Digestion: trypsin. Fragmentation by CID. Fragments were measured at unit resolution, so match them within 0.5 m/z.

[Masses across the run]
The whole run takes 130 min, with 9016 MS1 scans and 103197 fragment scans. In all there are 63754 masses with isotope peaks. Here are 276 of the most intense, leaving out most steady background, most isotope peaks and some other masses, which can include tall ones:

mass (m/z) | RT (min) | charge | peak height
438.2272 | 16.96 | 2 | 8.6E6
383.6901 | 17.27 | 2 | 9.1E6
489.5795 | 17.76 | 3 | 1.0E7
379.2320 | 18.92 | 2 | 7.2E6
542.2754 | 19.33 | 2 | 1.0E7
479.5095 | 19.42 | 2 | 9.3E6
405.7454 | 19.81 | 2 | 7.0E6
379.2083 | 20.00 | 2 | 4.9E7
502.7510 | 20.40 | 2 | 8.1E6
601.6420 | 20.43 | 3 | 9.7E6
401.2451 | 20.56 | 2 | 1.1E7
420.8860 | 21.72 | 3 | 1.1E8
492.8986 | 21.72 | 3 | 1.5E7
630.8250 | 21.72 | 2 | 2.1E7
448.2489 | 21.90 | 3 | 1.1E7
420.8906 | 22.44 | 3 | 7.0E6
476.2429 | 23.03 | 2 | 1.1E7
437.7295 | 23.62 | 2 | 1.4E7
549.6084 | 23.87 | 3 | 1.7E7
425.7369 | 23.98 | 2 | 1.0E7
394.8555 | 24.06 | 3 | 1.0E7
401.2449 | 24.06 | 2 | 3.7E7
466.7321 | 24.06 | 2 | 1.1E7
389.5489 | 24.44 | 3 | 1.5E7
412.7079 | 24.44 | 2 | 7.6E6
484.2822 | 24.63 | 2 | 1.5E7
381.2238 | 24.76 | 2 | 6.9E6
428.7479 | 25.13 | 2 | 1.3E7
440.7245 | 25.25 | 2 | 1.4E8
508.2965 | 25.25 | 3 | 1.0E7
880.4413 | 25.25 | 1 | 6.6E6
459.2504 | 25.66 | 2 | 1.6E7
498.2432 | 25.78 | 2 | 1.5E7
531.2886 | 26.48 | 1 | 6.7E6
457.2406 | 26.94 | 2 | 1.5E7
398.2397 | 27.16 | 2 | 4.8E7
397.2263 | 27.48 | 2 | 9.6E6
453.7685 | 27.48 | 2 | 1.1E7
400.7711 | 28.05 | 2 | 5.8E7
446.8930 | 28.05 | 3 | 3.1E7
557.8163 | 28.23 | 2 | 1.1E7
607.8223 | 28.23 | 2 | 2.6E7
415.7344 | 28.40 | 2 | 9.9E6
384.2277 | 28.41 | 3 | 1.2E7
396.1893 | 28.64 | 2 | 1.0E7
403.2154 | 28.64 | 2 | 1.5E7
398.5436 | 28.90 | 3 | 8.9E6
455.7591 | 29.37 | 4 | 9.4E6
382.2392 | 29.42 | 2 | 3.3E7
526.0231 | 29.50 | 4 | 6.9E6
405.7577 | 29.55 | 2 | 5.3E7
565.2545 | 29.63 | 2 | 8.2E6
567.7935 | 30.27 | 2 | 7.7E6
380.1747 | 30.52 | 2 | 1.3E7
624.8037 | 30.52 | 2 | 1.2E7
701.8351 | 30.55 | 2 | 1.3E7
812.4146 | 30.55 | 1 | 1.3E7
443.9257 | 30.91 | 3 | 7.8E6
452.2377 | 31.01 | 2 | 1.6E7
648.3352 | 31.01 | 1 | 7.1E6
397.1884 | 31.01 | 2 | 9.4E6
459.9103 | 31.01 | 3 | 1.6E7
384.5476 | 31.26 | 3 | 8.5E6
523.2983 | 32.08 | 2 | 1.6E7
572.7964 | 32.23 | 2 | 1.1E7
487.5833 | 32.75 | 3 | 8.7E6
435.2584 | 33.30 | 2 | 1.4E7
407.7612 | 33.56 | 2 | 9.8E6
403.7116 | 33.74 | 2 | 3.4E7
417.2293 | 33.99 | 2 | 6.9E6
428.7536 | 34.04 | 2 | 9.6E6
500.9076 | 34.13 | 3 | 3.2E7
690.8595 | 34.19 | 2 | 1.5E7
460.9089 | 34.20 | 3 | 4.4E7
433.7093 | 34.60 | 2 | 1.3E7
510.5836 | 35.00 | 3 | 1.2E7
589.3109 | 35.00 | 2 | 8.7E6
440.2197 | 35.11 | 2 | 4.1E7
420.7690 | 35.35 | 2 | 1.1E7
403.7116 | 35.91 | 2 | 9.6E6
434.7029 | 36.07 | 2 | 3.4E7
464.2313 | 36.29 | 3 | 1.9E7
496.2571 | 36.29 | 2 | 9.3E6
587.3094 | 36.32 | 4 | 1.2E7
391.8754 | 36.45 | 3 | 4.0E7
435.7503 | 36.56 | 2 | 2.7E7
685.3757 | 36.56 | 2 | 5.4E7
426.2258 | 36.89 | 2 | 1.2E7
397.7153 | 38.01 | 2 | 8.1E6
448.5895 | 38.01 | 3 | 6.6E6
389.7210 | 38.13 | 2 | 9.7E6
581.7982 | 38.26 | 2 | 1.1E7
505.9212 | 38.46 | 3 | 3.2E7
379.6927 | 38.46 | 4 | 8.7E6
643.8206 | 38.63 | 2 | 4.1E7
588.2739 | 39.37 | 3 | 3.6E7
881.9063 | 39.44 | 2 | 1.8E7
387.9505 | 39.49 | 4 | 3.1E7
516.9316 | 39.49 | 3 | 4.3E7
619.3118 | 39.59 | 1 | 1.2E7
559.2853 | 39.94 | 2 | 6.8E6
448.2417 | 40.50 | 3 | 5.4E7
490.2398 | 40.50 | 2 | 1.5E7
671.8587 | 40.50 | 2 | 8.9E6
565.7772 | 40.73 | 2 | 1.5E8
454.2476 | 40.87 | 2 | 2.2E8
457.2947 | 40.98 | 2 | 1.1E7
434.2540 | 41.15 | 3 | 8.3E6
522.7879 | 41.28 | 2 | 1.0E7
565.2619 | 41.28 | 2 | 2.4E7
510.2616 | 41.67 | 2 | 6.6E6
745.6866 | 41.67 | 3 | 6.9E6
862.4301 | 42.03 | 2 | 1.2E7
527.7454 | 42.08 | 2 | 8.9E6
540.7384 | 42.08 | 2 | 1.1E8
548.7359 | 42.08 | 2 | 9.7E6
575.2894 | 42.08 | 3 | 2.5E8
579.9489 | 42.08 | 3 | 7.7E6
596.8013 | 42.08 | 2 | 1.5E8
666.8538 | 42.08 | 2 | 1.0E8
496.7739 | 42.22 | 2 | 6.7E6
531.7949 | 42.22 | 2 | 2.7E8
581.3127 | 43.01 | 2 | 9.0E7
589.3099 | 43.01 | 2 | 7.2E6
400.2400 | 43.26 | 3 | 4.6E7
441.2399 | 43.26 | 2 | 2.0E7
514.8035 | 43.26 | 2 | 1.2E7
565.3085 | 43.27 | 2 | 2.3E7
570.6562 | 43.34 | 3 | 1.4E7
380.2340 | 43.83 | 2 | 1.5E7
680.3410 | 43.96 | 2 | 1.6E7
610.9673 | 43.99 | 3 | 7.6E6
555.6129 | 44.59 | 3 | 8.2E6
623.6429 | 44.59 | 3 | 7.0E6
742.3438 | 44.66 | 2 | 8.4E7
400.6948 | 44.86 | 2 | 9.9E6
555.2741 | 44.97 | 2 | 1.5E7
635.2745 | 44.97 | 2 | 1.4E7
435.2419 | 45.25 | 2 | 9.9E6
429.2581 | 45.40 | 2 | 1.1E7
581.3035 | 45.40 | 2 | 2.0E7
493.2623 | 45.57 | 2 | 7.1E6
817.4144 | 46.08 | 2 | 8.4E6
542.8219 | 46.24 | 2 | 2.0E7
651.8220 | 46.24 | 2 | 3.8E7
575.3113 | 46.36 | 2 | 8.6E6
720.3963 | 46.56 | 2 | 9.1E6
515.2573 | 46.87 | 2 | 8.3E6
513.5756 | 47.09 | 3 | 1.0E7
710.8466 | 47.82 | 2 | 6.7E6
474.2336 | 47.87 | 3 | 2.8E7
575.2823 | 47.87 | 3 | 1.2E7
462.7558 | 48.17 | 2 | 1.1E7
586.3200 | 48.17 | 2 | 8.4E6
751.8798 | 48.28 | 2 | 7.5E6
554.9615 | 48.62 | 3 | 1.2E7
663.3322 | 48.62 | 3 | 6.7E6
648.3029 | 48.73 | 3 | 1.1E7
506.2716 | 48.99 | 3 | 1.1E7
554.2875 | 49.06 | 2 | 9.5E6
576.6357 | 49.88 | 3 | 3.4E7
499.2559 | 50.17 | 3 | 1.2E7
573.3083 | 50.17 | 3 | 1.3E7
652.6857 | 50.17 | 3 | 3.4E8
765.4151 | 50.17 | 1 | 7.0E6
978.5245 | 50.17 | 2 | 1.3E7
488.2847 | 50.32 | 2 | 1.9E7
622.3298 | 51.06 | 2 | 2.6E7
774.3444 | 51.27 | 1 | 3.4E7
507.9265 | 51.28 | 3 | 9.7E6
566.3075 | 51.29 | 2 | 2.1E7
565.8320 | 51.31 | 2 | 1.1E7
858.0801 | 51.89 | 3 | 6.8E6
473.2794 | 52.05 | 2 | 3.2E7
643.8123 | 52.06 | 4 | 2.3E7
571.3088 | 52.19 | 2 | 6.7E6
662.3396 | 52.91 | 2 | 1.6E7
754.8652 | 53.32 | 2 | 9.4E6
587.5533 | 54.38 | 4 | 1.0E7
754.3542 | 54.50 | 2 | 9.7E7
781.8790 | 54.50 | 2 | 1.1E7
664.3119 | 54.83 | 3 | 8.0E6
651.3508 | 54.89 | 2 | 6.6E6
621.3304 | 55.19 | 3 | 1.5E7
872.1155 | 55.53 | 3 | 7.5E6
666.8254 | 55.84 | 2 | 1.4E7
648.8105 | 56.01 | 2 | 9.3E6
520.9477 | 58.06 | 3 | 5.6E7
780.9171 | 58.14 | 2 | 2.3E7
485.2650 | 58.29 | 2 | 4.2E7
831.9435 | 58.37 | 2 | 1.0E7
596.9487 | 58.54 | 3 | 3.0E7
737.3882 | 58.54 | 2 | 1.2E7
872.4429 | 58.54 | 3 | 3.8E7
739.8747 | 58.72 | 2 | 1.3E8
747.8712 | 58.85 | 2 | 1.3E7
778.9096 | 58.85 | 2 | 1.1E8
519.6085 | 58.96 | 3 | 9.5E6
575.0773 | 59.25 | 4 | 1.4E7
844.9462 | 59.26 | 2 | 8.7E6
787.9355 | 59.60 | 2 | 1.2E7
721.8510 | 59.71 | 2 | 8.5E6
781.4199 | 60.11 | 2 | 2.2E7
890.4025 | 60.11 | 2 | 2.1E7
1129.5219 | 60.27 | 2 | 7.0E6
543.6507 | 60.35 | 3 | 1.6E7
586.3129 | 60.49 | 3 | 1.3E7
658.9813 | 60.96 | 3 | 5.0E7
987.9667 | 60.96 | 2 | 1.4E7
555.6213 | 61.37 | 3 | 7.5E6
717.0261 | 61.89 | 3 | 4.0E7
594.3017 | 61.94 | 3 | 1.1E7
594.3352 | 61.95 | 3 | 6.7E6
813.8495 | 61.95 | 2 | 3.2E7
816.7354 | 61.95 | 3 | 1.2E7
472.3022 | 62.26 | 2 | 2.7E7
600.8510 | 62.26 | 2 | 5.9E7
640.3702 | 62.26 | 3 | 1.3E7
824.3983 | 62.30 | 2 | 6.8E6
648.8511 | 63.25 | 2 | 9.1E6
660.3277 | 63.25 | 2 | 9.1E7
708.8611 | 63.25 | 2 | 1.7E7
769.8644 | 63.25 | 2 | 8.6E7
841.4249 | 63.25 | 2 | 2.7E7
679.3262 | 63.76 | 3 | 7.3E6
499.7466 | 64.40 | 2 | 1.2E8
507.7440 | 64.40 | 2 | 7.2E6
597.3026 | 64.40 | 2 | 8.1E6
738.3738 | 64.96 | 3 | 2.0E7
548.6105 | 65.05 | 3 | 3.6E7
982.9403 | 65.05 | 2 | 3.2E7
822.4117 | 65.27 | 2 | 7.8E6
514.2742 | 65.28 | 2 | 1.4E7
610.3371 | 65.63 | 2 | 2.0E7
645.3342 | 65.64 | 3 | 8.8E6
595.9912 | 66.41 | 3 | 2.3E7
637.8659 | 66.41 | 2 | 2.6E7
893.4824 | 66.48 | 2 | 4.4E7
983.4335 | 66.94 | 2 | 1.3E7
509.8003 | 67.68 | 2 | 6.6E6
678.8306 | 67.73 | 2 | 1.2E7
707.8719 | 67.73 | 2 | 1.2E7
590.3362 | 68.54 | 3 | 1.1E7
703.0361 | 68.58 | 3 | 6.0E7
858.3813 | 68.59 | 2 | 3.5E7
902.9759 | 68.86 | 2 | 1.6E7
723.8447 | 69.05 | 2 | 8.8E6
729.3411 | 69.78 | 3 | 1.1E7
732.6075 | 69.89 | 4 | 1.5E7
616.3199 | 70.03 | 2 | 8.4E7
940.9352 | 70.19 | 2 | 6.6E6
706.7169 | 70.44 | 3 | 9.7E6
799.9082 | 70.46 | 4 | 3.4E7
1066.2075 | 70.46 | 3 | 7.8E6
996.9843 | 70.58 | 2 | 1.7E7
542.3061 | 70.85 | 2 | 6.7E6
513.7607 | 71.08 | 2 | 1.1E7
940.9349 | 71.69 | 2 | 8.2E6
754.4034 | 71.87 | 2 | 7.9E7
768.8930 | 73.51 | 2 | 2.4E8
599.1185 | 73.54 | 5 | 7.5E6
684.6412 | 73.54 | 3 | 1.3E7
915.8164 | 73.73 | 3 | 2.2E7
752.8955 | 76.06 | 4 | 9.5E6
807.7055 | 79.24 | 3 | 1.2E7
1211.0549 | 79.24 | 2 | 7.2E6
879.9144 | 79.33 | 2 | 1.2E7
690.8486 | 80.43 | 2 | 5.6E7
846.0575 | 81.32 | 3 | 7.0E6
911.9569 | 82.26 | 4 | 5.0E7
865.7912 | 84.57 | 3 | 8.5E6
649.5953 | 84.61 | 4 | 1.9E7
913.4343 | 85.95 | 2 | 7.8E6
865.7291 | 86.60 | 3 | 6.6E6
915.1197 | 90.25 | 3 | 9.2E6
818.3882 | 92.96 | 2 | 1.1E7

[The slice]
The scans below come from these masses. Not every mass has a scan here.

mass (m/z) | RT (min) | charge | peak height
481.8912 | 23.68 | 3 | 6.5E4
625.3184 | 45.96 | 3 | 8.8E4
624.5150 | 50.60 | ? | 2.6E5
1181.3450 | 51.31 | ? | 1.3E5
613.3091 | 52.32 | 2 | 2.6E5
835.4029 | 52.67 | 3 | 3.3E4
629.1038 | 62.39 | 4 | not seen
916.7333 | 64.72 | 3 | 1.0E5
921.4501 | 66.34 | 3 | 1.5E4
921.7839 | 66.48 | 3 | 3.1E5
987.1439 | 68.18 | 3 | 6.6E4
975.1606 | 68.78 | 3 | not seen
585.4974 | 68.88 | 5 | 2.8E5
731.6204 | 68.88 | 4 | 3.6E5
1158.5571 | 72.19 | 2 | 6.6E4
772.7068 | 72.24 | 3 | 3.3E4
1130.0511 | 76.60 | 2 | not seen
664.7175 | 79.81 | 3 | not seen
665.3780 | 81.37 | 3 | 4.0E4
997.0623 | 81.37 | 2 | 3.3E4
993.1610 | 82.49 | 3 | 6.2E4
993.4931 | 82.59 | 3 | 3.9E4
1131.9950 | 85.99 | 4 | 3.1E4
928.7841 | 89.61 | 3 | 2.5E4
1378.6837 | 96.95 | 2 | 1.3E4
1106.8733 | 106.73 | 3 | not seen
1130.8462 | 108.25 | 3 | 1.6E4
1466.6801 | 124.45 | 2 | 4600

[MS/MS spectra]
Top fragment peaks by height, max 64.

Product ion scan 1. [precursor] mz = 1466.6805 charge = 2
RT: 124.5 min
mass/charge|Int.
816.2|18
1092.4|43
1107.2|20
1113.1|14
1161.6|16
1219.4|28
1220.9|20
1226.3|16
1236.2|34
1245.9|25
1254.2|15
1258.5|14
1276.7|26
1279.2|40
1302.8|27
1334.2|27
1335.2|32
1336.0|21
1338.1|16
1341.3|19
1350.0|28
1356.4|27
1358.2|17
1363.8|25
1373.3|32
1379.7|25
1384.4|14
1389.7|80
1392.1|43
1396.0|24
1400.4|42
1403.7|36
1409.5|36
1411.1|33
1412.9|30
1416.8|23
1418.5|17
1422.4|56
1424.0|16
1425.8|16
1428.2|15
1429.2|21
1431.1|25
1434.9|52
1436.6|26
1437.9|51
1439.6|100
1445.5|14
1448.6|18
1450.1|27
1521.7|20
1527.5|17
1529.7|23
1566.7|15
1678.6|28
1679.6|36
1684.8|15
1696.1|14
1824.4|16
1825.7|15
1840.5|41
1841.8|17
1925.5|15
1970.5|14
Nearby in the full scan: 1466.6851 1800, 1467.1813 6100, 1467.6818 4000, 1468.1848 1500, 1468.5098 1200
Interpretation: GDEVIEYDGEFSADTLVEFLLDVLED
Reliability: very low, 20%
Competing matches: GDEVIEYDGEFSADTIVEFLLDVLED (very low, 20%)
Leucine and isoleucine cannot be told apart here.
Labelled peaks (first sequence):
  816.2 y7
  1092.4 y9
  1678.6 y15
  1825.7 y16
  1107.2 b10
  1254.2 b11
  1341.3 b12
  1527.5 b14
  1840.5 b17
  1236.2 b11-H2O
  1226.3 a11
  1679.6 y15 M+1

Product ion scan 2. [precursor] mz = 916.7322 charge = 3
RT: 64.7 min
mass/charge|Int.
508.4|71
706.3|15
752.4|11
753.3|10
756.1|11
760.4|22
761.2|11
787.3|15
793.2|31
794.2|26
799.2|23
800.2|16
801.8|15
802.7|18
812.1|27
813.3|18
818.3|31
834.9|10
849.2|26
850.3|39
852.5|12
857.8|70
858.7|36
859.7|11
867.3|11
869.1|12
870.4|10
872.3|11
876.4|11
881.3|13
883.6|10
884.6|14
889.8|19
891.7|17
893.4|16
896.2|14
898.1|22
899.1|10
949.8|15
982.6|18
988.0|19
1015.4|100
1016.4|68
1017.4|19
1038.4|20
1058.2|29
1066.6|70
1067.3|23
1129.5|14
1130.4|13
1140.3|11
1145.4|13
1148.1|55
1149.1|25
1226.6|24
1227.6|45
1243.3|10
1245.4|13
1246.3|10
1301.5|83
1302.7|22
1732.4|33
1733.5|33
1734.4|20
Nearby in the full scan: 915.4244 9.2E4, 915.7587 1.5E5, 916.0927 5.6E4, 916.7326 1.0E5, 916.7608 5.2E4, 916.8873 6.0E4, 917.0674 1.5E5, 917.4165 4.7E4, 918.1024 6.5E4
Interpretation: MTEQPMMC(+57.02)AYC(+57.02)VTEPSAGSDVAAIK at M+1
Reliability: low, 60%
Competing matches: MTEQ(+0.98)PMMC(+57.02)AYC(+57.02)VTEPSAGSDVAAIK (very low, 20%)
A deamidated peptide is hard to tell from a heavier isotope of the unmodified one.
Labelled peaks (first sequence):
  760.4 y8
  1015.4 y11
  508.4 y11²⁺
  1245.4 y13
  834.9 y16²⁺
  1129.5 y21²⁺
  849.2 b7
  1243.3 b10
  802.7 b13²⁺
  1732.4 b14
  867.3 b14²⁺
  1066.6 b19²⁺
  1301.5 b24²⁺
  793.2 b13-H2O²⁺
  857.8 b14-H2O²⁺
  949.8 y18²⁺ or b16-H2O²⁺
  761.2 y8 M+1
  1016.4 y11 M+1
  1246.3 y13 M+1
  1733.5 b14 M+1

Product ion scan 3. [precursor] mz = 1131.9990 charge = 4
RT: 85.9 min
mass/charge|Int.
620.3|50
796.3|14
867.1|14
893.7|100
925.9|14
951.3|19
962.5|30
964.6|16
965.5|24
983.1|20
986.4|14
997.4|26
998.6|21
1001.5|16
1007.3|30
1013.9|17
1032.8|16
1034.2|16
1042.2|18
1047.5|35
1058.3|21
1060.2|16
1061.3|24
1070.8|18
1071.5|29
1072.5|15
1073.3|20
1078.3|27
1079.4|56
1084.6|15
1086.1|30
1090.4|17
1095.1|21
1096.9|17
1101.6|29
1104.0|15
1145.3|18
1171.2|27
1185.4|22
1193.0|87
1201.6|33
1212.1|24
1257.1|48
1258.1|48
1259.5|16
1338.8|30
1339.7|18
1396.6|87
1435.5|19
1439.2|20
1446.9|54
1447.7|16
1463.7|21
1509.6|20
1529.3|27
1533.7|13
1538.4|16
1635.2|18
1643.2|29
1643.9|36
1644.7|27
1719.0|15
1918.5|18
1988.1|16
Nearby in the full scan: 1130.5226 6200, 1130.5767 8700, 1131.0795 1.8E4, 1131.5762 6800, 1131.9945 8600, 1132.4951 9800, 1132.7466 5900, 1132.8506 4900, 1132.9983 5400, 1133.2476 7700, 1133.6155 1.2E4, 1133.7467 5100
Interpretation: TMGHQWYWSYEYTDYEDLC(+57.02)FDSYMIPTNDLKPGELR at M+1
Reliability: low, 55%
Labelled peaks:
  620.3 y11²⁺
  1193.0 y20²⁺
  1257.1 y21²⁺
  1446.9 y24²⁺
  1090.4 b8
  1185.4 b18²⁺
  1643.2 b25²⁺
  1338.8 y22²⁺ or b20²⁺

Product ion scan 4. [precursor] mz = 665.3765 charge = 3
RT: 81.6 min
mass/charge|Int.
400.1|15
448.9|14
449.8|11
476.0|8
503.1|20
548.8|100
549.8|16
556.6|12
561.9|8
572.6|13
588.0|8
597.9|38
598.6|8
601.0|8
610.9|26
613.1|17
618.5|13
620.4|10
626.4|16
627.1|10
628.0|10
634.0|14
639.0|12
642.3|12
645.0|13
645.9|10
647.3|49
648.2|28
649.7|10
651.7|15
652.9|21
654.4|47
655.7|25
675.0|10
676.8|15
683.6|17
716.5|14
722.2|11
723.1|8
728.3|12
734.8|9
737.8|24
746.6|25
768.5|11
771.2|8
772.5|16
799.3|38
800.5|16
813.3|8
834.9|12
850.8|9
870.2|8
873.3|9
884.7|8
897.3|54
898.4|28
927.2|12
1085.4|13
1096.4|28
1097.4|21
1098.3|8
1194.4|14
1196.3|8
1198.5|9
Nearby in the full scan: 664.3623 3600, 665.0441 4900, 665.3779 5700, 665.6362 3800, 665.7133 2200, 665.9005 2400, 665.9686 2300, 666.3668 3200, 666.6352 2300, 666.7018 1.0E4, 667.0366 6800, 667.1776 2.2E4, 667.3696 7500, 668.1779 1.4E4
Interpretation: not identified

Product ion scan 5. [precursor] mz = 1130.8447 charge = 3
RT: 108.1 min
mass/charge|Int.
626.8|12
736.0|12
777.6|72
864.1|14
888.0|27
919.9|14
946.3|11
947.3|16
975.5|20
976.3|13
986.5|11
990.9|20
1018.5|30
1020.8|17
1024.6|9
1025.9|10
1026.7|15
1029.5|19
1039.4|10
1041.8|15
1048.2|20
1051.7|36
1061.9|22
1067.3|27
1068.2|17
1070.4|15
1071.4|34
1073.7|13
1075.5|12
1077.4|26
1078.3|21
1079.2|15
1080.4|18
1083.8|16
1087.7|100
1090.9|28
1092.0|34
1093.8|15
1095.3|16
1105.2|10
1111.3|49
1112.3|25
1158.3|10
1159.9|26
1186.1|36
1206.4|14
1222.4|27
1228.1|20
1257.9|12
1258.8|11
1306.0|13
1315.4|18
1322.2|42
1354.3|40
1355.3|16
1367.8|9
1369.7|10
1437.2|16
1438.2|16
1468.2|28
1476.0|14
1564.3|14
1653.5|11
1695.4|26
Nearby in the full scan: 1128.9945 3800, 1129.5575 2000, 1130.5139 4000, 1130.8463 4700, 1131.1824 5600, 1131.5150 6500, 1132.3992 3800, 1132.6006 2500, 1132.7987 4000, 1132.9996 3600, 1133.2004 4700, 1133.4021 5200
Interpretation: LC(+57.02)GGDDDAAGQFFPEAAQVAYQMWELSAVSR at M+1
Reliability: low, 60%
Labelled peaks:
  1206.4 y10
  1369.7 y11
  1018.5 y18²⁺
  1092.0 y19²⁺
  1354.3 b13
  975.5 b19²⁺
  1222.4 b23²⁺
  1315.4 b24²⁺
  1355.3 b13 M+1

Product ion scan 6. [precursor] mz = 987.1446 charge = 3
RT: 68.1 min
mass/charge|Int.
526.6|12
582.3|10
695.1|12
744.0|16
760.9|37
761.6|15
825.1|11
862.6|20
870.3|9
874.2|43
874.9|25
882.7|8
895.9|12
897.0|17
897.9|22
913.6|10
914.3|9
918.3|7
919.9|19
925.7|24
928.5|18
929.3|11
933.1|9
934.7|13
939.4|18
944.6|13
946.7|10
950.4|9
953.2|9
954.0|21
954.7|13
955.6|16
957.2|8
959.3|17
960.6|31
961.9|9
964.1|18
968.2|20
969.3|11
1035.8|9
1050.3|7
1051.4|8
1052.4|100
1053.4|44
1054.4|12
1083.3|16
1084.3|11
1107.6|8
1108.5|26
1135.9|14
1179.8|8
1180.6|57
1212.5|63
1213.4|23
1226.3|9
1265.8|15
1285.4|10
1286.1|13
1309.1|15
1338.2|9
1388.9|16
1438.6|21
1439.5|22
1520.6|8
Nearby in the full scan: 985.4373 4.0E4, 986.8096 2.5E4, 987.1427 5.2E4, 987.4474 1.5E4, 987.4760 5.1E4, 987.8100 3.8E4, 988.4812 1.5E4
Interpretation: FIQPEEPELEPEPEEIPVQEPEPEK at M+1
Reliability: high, 85%
Labelled peaks:
  955.6 y8
  1052.4 y9
  526.6 y9²⁺
  1520.6 y13
  760.9 y13²⁺
  874.2 y15²⁺
  1083.3 b9
  1212.5 b10
  1438.6 b12
  954.0 b16²⁺
  1180.6 b20²⁺
  1050.3 y18-H2O²⁺
  1053.4 y9 M+1
  1084.3 b9 M+1
  1213.4 b10 M+1
  1439.5 b12 M+1

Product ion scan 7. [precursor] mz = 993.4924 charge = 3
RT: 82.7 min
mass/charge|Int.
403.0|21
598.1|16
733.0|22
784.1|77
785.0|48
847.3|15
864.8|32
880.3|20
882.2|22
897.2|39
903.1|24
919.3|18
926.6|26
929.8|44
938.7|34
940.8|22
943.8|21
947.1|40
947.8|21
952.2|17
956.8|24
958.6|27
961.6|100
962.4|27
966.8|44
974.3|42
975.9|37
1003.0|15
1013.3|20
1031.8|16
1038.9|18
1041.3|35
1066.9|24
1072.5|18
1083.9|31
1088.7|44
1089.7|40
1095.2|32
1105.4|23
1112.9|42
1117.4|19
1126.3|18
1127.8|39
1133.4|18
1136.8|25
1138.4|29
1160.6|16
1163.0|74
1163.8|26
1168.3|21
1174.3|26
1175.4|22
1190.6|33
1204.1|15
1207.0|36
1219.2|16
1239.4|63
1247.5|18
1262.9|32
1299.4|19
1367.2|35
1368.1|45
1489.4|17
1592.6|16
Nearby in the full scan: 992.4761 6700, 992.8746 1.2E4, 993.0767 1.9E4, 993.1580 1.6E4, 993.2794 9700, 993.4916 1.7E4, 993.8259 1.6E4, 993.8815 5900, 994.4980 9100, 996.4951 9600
Interpretation: IMSENLLTSIHILNVDTADIGEYQC(+57.02)K at M+1
Reliability: moderate, 80%
Labelled peaks:
  598.1 y4
  784.1 y6
  897.2 y7
  1299.4 y11
  938.7 y16²⁺
  1038.9 y18²⁺
  1367.2 y24²⁺
  1239.4 b11
  947.8 b17²⁺
  1041.3 b19²⁺
  1126.3 b21²⁺
  1190.6 b22²⁺
  880.3 y7-NH3
  1088.7 y19²⁺ or b20-H2O²⁺
  785.0 y6 M+1

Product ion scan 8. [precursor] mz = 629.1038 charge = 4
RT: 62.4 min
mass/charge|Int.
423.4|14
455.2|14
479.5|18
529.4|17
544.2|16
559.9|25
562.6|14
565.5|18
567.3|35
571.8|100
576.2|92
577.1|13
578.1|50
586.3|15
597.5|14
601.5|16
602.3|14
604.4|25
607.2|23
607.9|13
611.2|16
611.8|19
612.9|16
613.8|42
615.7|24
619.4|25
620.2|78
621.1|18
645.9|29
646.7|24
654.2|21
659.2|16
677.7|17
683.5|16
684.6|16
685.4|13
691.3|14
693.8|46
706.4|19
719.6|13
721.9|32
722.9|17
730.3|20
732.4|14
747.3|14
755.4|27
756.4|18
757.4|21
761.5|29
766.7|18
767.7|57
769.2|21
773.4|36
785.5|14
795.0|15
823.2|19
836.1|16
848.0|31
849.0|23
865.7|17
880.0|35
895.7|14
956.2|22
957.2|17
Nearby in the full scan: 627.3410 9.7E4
Interpretation: VLHLDLKPENILC(+57.02)VNTTGHLVK
Reliability: very high, 99%
Labelled peaks:
  654.2 y6
  755.4 y7
  677.7 y12²⁺
  848.0 y15²⁺
  721.9 y19³⁺
  767.7 y20³⁺
  578.1 b5
  691.3 b6
  693.8 b12²⁺
  773.4 b13²⁺
  880.0 b15²⁺

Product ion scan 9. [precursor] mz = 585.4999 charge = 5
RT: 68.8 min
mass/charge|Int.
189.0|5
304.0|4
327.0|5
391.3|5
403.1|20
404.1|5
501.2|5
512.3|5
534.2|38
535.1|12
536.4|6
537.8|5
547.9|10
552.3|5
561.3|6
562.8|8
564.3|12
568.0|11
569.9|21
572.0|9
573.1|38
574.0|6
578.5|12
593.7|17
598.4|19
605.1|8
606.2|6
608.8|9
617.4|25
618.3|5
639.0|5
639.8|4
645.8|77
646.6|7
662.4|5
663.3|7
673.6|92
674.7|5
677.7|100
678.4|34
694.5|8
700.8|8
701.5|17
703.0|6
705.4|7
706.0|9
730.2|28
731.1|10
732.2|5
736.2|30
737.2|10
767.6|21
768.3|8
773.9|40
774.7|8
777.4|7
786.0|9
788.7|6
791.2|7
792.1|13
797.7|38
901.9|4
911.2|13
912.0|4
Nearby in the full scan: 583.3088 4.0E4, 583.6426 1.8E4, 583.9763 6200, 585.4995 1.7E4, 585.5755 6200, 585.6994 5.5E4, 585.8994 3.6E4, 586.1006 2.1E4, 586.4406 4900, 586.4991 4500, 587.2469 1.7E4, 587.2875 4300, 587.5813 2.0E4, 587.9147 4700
Interpretation: DTQLHLDDALRGQEDLKEQLAMVER
Reliability: very high, 99%
Labelled peaks:
  304.0 y2
  403.1 y3
  534.2 y4
  608.8 y10²⁺
  911.2 b16²⁺
  736.2 b19³⁺
  773.9 b20³⁺
  797.7 b21³⁺
  786.0 y13-H2O²⁺
  189.0 a2
  701.5 y6-NH3 or y18³⁺
  404.1 y3 M+1
  535.1 y4 M+1

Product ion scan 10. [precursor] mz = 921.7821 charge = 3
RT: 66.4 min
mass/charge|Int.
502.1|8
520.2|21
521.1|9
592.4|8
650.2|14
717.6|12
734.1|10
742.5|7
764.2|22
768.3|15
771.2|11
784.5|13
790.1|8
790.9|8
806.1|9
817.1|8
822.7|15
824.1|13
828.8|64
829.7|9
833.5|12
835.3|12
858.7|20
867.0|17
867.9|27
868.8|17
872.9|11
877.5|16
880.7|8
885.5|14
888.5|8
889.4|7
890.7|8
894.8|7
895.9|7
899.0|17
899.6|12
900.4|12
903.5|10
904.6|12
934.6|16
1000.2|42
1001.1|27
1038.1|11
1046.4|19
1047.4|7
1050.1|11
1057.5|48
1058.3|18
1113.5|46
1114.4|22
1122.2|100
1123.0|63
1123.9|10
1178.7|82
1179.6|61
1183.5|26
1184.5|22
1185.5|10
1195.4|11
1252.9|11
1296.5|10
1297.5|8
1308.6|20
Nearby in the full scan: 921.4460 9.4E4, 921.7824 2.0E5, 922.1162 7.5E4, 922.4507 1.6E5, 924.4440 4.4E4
Interpretation: YDKIEDMAMMTHLHEPAVLYNLK at M+1
Reliability: high, 90%
Labelled peaks:
  650.2 y5
  1046.4 y9
  1183.5 y10
  592.4 y10²⁺
  1296.5 y11
  717.6 y12²⁺
  768.3 y13²⁺
  833.5 y14²⁺
  899.0 y15²⁺
  934.6 y16²⁺
  1000.2 y17²⁺
  1057.5 y18²⁺
  1122.2 y19²⁺
  1178.7 y20²⁺
  828.8 y21³⁺
  520.2 b4
  764.2 b6
  734.1 b12²⁺
  790.1 b13²⁺
  858.7 b14²⁺
  1113.5 b19²⁺
  1195.4 b20²⁺
  1308.6 b22²⁺
  872.9 b22³⁺
  502.1 b4-H2O
  521.1 b4 M+1
  1047.4 y9 M+1
  1184.5 y10 M+1
  1297.5 y11 M+1

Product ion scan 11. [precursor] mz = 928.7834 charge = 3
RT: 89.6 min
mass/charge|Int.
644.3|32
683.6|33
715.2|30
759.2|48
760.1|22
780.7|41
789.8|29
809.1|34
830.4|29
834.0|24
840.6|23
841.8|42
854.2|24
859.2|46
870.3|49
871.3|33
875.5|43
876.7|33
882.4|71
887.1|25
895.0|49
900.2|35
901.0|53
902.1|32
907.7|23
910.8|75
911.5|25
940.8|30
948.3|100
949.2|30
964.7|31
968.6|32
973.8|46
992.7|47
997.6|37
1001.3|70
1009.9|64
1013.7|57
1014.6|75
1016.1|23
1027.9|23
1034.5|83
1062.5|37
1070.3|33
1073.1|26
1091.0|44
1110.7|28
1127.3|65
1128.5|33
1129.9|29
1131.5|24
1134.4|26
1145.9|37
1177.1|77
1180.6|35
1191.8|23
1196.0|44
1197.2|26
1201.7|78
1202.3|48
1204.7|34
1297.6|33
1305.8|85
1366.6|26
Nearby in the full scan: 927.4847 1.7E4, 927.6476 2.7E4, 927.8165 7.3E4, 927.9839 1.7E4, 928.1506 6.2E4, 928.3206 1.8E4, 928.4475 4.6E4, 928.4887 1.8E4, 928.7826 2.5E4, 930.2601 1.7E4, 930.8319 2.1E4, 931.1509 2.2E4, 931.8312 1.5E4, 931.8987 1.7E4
Interpretation: DC(+57.02)VGPEVEN(+0.98)AC(+57.02)ANPAAGTVILLENLR at M+1
Reliability: very low, 30%
Competing matches: DC(+57.02)VGPEVENAC(+57.02)AN(+0.98)PAAGTVILLENLR at M+1 (very low, 10%)
Labelled peaks (first sequence):
  644.3 y5
  870.3 y7
  1366.6 y13
  683.6 y13²⁺
  1001.3 b9
  907.7 b18²⁺
  1191.8 b23²⁺
  1013.7 b20²⁺ or y19²⁺
  1070.3 b21²⁺ or y9
  1127.3 y10 or b22²⁺
  871.3 y7 M+1

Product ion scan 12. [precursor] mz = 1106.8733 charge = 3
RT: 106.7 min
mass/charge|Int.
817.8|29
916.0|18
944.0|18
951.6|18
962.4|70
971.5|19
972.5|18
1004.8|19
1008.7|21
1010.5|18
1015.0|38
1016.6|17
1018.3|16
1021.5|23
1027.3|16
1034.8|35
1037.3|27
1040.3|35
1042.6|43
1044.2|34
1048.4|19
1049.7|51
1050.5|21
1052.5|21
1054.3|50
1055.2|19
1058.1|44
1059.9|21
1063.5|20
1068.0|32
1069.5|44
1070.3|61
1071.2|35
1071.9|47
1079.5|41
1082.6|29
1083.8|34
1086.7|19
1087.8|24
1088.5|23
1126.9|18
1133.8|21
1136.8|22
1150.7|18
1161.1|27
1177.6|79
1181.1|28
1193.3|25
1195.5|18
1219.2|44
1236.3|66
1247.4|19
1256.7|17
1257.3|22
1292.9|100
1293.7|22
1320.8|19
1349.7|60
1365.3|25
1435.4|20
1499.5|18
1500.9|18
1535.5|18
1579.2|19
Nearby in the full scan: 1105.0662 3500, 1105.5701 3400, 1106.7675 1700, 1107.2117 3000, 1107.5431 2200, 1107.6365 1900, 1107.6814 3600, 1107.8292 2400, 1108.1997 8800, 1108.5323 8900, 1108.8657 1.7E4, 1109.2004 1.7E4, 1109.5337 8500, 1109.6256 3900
Interpretation: TAFDDAIAELDTLNEDSYKDSTLIM(+15.99)Q(+0.98)LLR
Reliability: very low, 25%
Competing matches: TAFDDAIAELDTLNEDSYKDSTLIM(+15.99)QLLR at M+1 (very low, 15%); TAFDDAIAELDTLN(+0.98)EDSYKDSTLIM(+15.99)QLLR (very low, 10%)
Labelled peaks (first sequence):
  1079.5 y18²⁺
  1136.8 y19²⁺
  1193.3 y20²⁺
  1349.7 y23²⁺
  962.4 y25³⁺
  1049.7 y27³⁺

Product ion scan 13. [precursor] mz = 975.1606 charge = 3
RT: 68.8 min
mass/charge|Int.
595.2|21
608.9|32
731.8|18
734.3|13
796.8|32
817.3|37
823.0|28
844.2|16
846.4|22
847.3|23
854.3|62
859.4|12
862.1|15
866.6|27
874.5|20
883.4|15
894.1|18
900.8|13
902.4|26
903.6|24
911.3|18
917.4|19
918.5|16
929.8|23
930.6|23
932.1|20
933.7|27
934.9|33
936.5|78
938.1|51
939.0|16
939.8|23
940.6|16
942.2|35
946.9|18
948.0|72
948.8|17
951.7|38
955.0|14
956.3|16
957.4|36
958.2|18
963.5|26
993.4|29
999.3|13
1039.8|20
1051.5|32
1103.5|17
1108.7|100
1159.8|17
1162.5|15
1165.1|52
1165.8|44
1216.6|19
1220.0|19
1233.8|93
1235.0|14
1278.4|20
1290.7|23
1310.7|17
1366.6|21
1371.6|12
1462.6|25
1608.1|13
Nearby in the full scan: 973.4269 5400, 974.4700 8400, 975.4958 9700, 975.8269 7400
Interpretation: DTQLHLDDALRGQEDLKEQLAMVER
Reliability: very high, 99%
Labelled peaks:
  846.4 y7
  1103.5 y9
  1216.6 y10
  608.9 y10²⁺
  993.4 y17²⁺
  1051.5 y18²⁺
  1108.7 y19²⁺
  1165.1 y20²⁺
  1233.8 y21²⁺
  595.2 b5
  796.8 b14²⁺
  854.3 b15²⁺
  1039.8 b18²⁺
  1310.7 b23²⁺
  917.4 b24³⁺
  911.3 b16²⁺ or b24-H2O³⁺

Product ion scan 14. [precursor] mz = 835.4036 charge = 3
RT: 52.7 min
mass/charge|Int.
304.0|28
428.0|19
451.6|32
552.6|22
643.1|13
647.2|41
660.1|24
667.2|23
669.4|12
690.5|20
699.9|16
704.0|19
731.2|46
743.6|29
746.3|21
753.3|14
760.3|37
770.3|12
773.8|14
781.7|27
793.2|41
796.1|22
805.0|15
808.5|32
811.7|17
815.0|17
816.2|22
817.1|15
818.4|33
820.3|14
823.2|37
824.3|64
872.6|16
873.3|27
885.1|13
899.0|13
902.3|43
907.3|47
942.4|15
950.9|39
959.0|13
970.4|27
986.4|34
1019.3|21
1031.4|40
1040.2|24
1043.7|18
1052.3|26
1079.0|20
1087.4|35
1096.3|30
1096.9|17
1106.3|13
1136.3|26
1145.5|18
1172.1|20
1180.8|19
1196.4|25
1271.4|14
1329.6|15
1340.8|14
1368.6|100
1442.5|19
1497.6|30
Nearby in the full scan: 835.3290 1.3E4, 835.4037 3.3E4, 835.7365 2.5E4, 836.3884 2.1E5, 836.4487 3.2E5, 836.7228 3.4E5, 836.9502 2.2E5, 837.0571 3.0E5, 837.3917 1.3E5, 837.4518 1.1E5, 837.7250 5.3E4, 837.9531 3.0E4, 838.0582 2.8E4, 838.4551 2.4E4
Interpretation: GSSAVTNELC(+57.02)SPPGSSNVAGTSLSPK
Reliability: high, 90%
Labelled peaks:
  760.3 y8
  699.9 y15²⁺
  743.6 y16²⁺
  1052.3 y21²⁺
  1180.8 y24²⁺
  746.3 b8
  1019.3 b10
  1106.3 b11
  873.3 b18²⁺
  1031.4 b22²⁺
  1087.4 b23²⁺
  823.2 y17²⁺ or b17²⁺

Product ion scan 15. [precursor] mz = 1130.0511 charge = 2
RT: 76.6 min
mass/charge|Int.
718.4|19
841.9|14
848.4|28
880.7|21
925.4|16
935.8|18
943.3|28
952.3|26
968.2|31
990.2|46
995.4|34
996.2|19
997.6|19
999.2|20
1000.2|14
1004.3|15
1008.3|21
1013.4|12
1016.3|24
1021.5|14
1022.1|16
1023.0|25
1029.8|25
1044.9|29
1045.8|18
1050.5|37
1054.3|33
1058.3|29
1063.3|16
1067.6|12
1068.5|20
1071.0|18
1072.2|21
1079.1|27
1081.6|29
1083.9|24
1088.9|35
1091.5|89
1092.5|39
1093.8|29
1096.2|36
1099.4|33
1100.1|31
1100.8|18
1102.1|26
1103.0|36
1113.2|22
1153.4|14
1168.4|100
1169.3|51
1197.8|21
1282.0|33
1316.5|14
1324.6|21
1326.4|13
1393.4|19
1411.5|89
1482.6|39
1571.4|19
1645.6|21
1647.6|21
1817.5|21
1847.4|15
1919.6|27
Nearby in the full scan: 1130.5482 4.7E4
Interpretation: VQITGDYASGVTVEDFEVVCK
Reliability: very high, 99%
Labelled peaks:
  968.2 y8
  1067.6 y9
  1168.4 y10
  1324.6 y12
  1411.5 y13
  1482.6 y14
  1645.6 y15
  880.7 y16²⁺
  1817.5 y17
  1016.3 y19²⁺
  848.4 b8
  1091.5 b11
  1092.5 b11 M+1
  1169.3 y10 M+1

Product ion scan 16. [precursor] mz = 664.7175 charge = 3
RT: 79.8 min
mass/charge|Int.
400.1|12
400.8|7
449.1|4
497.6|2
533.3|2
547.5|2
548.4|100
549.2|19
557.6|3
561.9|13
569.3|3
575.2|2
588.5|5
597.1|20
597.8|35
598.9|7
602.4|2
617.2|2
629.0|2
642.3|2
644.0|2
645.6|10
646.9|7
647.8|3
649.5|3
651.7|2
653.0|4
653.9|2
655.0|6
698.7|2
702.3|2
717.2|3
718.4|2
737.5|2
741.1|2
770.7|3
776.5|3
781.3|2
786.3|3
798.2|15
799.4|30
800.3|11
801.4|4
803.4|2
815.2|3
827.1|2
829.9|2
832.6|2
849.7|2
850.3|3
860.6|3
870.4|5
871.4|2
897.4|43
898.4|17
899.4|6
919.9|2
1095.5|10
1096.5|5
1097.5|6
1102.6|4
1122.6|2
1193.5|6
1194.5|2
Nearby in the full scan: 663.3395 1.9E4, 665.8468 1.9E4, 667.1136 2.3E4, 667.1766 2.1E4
Interpretation: APPSVFAQVPQAPPVLVFK
Reliability: high, 90%
Labelled peaks:
  702.3 y6
  799.4 y7
  870.4 y8
  1095.5 y10
  548.4 y10²⁺
  597.8 y11²⁺
  798.2 b8
  897.4 b9
  449.1 b9²⁺
  1122.6 b11
  561.9 b11²⁺
  1193.5 b12
  597.1 b12²⁺
  645.6 b13²⁺
  400.1 y7²⁺ or b8²⁺
  871.4 y8 M+1
  898.4 b9 M+1
  1096.5 y10 M+1

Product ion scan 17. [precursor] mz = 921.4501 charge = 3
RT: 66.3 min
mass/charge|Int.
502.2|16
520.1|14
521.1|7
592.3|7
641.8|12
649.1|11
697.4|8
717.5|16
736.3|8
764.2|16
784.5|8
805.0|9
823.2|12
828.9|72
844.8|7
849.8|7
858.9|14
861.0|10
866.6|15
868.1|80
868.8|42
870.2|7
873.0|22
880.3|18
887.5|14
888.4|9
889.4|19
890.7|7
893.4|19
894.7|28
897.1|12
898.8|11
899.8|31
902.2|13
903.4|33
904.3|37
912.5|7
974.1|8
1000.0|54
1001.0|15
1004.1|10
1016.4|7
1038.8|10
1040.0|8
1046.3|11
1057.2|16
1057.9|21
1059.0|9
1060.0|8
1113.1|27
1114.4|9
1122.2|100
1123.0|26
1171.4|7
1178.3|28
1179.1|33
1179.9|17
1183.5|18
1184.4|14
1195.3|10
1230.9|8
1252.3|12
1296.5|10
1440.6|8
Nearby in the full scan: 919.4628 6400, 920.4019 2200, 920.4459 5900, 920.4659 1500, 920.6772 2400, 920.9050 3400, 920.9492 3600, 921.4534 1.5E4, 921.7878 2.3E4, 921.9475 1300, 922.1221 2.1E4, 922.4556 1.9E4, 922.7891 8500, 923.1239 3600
Interpretation: YDKIEDMAMMTHLHEPAVLYNLK
Reliability: very high, 99%
Labelled peaks:
  1183.5 y10
  592.3 y10²⁺
  649.1 y11²⁺
  717.5 y12²⁺
  898.8 y15²⁺
  1000.0 y17²⁺
  1057.9 y18²⁺
  1122.2 y19²⁺
  828.9 y21³⁺
  764.2 b6
  858.9 b14²⁺
  1057.2 b18²⁺
  1195.3 b20²⁺
  1252.3 b21²⁺
  873.0 b22³⁺
  849.8 b14-H2O²⁺
  736.3 a6
  1184.4 y10 M+1

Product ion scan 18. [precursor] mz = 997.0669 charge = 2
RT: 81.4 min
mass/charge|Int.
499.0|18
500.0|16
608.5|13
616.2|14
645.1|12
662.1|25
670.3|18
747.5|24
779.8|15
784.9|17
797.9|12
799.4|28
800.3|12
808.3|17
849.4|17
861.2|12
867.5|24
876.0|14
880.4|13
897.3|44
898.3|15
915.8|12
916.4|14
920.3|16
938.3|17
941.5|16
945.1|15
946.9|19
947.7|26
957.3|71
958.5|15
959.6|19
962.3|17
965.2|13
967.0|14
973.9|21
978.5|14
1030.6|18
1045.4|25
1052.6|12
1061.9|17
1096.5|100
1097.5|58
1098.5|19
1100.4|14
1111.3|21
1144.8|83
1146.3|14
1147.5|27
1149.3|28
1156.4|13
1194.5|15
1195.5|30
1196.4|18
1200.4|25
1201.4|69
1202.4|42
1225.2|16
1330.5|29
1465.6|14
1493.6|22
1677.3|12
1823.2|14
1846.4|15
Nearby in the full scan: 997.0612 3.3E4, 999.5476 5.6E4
Interpretation: unassigned

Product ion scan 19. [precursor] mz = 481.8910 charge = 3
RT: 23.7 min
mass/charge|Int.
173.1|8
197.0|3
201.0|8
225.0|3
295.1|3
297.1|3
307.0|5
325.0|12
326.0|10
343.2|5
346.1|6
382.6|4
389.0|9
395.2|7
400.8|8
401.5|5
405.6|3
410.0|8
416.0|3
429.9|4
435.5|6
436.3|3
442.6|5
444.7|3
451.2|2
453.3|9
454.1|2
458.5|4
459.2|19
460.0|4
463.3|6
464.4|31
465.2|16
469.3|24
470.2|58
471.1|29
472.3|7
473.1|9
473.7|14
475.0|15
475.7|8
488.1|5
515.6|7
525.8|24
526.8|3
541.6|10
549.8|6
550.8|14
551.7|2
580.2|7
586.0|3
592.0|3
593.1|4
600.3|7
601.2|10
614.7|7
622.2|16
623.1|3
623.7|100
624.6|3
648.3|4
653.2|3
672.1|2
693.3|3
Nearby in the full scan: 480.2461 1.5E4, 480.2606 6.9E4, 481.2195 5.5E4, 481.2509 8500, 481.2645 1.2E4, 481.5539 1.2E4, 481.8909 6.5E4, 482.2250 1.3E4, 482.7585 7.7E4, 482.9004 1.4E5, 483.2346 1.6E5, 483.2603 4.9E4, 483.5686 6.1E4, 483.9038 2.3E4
Interpretation: AEDGAAPSPSSETPK
Reliability: moderate, 70%
Labelled peaks:
  648.3 y6
  325.0 y6²⁺
  622.2 y13²⁺
  201.0 b2
  601.2 b13²⁺
  173.1 a2 or y3²⁺

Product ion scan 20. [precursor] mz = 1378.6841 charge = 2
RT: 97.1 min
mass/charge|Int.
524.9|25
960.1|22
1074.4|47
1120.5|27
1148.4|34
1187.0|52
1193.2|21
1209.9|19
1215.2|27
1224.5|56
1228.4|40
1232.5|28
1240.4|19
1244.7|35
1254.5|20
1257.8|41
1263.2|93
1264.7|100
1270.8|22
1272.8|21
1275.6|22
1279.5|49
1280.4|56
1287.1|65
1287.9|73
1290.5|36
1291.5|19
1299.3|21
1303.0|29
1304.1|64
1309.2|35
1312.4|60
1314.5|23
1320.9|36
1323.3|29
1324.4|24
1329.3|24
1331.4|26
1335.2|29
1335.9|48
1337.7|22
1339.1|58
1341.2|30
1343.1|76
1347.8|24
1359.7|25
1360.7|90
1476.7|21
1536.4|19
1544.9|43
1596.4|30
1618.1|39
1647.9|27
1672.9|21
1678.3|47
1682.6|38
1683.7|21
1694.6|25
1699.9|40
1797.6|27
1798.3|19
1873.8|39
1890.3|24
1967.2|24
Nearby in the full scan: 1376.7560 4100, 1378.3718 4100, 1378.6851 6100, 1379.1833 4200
Interpretation: LQTGSEKAELQELNARLYDYVC(+57.02)R
Reliability: moderate, 80%
Labelled peaks:
  1329.3 y10
  1699.9 y13
  1314.5 b12

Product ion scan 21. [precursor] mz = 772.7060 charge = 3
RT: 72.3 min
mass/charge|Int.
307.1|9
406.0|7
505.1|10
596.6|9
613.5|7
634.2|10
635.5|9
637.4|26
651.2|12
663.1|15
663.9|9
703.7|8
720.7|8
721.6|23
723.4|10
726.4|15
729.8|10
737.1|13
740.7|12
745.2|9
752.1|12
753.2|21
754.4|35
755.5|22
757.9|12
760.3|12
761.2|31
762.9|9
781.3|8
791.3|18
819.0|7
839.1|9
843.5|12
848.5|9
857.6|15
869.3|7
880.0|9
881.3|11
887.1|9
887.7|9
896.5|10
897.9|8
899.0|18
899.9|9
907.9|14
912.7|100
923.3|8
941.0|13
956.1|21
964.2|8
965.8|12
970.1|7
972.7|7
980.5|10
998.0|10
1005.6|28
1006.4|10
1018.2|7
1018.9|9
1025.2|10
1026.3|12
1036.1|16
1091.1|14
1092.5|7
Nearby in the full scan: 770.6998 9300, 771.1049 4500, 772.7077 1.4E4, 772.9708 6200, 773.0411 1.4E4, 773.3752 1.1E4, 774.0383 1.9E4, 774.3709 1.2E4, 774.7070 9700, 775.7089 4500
Interpretation: VQITGDYASGVTVEDFEVVC(+57.02)K
Reliability: very high, 99%
Labelled peaks:
  307.1 y2
  406.0 y3
  634.2 y5
  781.3 y6
  896.5 y7
  613.5 y10²⁺
  663.1 y11²⁺
  848.5 b8
  956.1 b18²⁺
  1005.6 b19²⁺
  761.2 y14-H2O²⁺

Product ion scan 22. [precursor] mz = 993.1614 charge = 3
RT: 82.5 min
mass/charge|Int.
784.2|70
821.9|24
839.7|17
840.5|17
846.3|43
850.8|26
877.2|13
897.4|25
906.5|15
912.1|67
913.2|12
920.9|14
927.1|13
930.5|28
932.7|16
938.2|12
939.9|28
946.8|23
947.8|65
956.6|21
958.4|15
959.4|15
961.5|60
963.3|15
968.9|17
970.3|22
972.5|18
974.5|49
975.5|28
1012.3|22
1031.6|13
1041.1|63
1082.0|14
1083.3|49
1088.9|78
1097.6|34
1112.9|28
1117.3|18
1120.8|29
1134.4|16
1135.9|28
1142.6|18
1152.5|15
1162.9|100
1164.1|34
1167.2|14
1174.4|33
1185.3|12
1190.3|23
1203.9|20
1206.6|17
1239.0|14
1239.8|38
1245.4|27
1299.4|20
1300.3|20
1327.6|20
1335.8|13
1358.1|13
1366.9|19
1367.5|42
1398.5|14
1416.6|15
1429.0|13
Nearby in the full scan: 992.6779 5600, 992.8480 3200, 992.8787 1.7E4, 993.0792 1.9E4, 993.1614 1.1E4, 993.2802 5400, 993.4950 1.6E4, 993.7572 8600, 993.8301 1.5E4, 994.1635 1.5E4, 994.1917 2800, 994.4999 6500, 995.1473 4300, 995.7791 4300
Interpretation: IMSENLLTSIHILNVDTADIGEYQC(+57.02)K
Reliability: very high, 99%
Labelled peaks:
  784.2 y6
  897.4 y7
  1012.3 y8
  1083.3 y9
  1299.4 y11
  1398.5 y12
  1367.5 y24²⁺
  912.1 y24³⁺
  1239.8 b11
  947.8 b17²⁺
  1041.1 b19²⁺
  1097.6 b20²⁺
  972.5 b9-NH3
  1300.3 y11 M+1

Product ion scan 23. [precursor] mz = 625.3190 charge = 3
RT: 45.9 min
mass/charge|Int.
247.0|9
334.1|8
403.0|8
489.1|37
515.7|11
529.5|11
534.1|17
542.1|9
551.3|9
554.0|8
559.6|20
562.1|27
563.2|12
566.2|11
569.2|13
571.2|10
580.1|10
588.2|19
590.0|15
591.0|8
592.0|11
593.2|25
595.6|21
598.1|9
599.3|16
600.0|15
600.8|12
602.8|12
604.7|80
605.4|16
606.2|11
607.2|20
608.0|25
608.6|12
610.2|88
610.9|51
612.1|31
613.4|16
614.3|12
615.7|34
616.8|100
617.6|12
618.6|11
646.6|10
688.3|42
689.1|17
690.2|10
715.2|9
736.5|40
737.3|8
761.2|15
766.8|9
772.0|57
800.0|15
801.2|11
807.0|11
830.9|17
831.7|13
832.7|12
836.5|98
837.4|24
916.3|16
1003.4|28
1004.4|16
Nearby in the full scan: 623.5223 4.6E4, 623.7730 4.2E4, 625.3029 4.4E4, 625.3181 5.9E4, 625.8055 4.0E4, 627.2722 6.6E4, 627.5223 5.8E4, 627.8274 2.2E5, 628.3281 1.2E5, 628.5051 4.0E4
Interpretation: TTEAGGGHPSGIYSAIISR
Reliability: high, 90%
Labelled peaks:
  534.1 y10²⁺
  736.5 y15²⁺
  772.0 y16²⁺
  836.5 y17²⁺
  807.0 b17²⁺

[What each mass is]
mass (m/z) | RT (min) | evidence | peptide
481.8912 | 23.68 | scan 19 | AEDGAAPSPSSETPK (uncertain)
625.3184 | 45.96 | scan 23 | TTEAGGGHPSGIYSAIISR
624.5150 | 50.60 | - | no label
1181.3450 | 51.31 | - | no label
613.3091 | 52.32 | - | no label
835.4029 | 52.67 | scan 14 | GSSAVTNELC(+57.02)SPPGSSNVAGTSLSPK
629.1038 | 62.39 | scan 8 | VLHLDLKPENILC(+57.02)VNTTGHLVK
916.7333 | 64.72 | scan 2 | MTEQPMMC(+57.02)AYC(+57.02)VTEPSAGSDVAAIK at M+1 (uncertain)
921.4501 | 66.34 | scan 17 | YDKIEDMAMMTHLHEPAVLYNLK
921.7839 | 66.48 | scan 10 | YDKIEDMAMMTHLHEPAVLYNLK at M+1
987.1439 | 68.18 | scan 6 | FIQPEEPELEPEPEEIPVQEPEPEK at M+1
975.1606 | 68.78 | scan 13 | DTQLHLDDALRGQEDLKEQLAMVER
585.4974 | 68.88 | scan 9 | DTQLHLDDALRGQEDLKEQLAMVER
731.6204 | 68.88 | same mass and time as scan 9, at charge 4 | DTQLHLDDALRGQEDLKEQLAMVER
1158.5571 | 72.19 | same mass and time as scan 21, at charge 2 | VQITGDYASGVTVEDFEVVC(+57.02)K
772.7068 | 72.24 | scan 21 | VQITGDYASGVTVEDFEVVC(+57.02)K
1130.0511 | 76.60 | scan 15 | VQITGDYASGVTVEDFEVVCK
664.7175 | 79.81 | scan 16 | APPSVFAQVPQAPPVLVFK
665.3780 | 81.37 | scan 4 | no label
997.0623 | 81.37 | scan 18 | no label
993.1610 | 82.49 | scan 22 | IMSENLLTSIHILNVDTADIGEYQC(+57.02)K
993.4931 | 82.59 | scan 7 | IMSENLLTSIHILNVDTADIGEYQC(+57.02)K at M+1 (uncertain)
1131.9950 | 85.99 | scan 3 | TMGHQWYWSYEYTDYEDLC(+57.02)FDSYMIPTNDLKPGELR at M+1 (uncertain)
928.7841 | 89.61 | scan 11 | DC(+57.02)VGPEVEN(+0.98)AC(+57.02)ANPAAGTVILLENLR at M+1 (only a guess)
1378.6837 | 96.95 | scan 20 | LQTGSEKAELQELNARLYDYVC(+57.02)R (uncertain)
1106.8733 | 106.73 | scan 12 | TAFDDAIAELDTLNEDSYKDSTLIM(+15.99)Q(+0.98)LLR (only a guess)
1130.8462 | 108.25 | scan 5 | LC(+57.02)GGDDDAAGQFFPEAAQVAYQMWELSAVSR at M+1 (uncertain)
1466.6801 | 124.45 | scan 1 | GDEVIEYDGEFSADTLVEFLLDVLED (only a guess)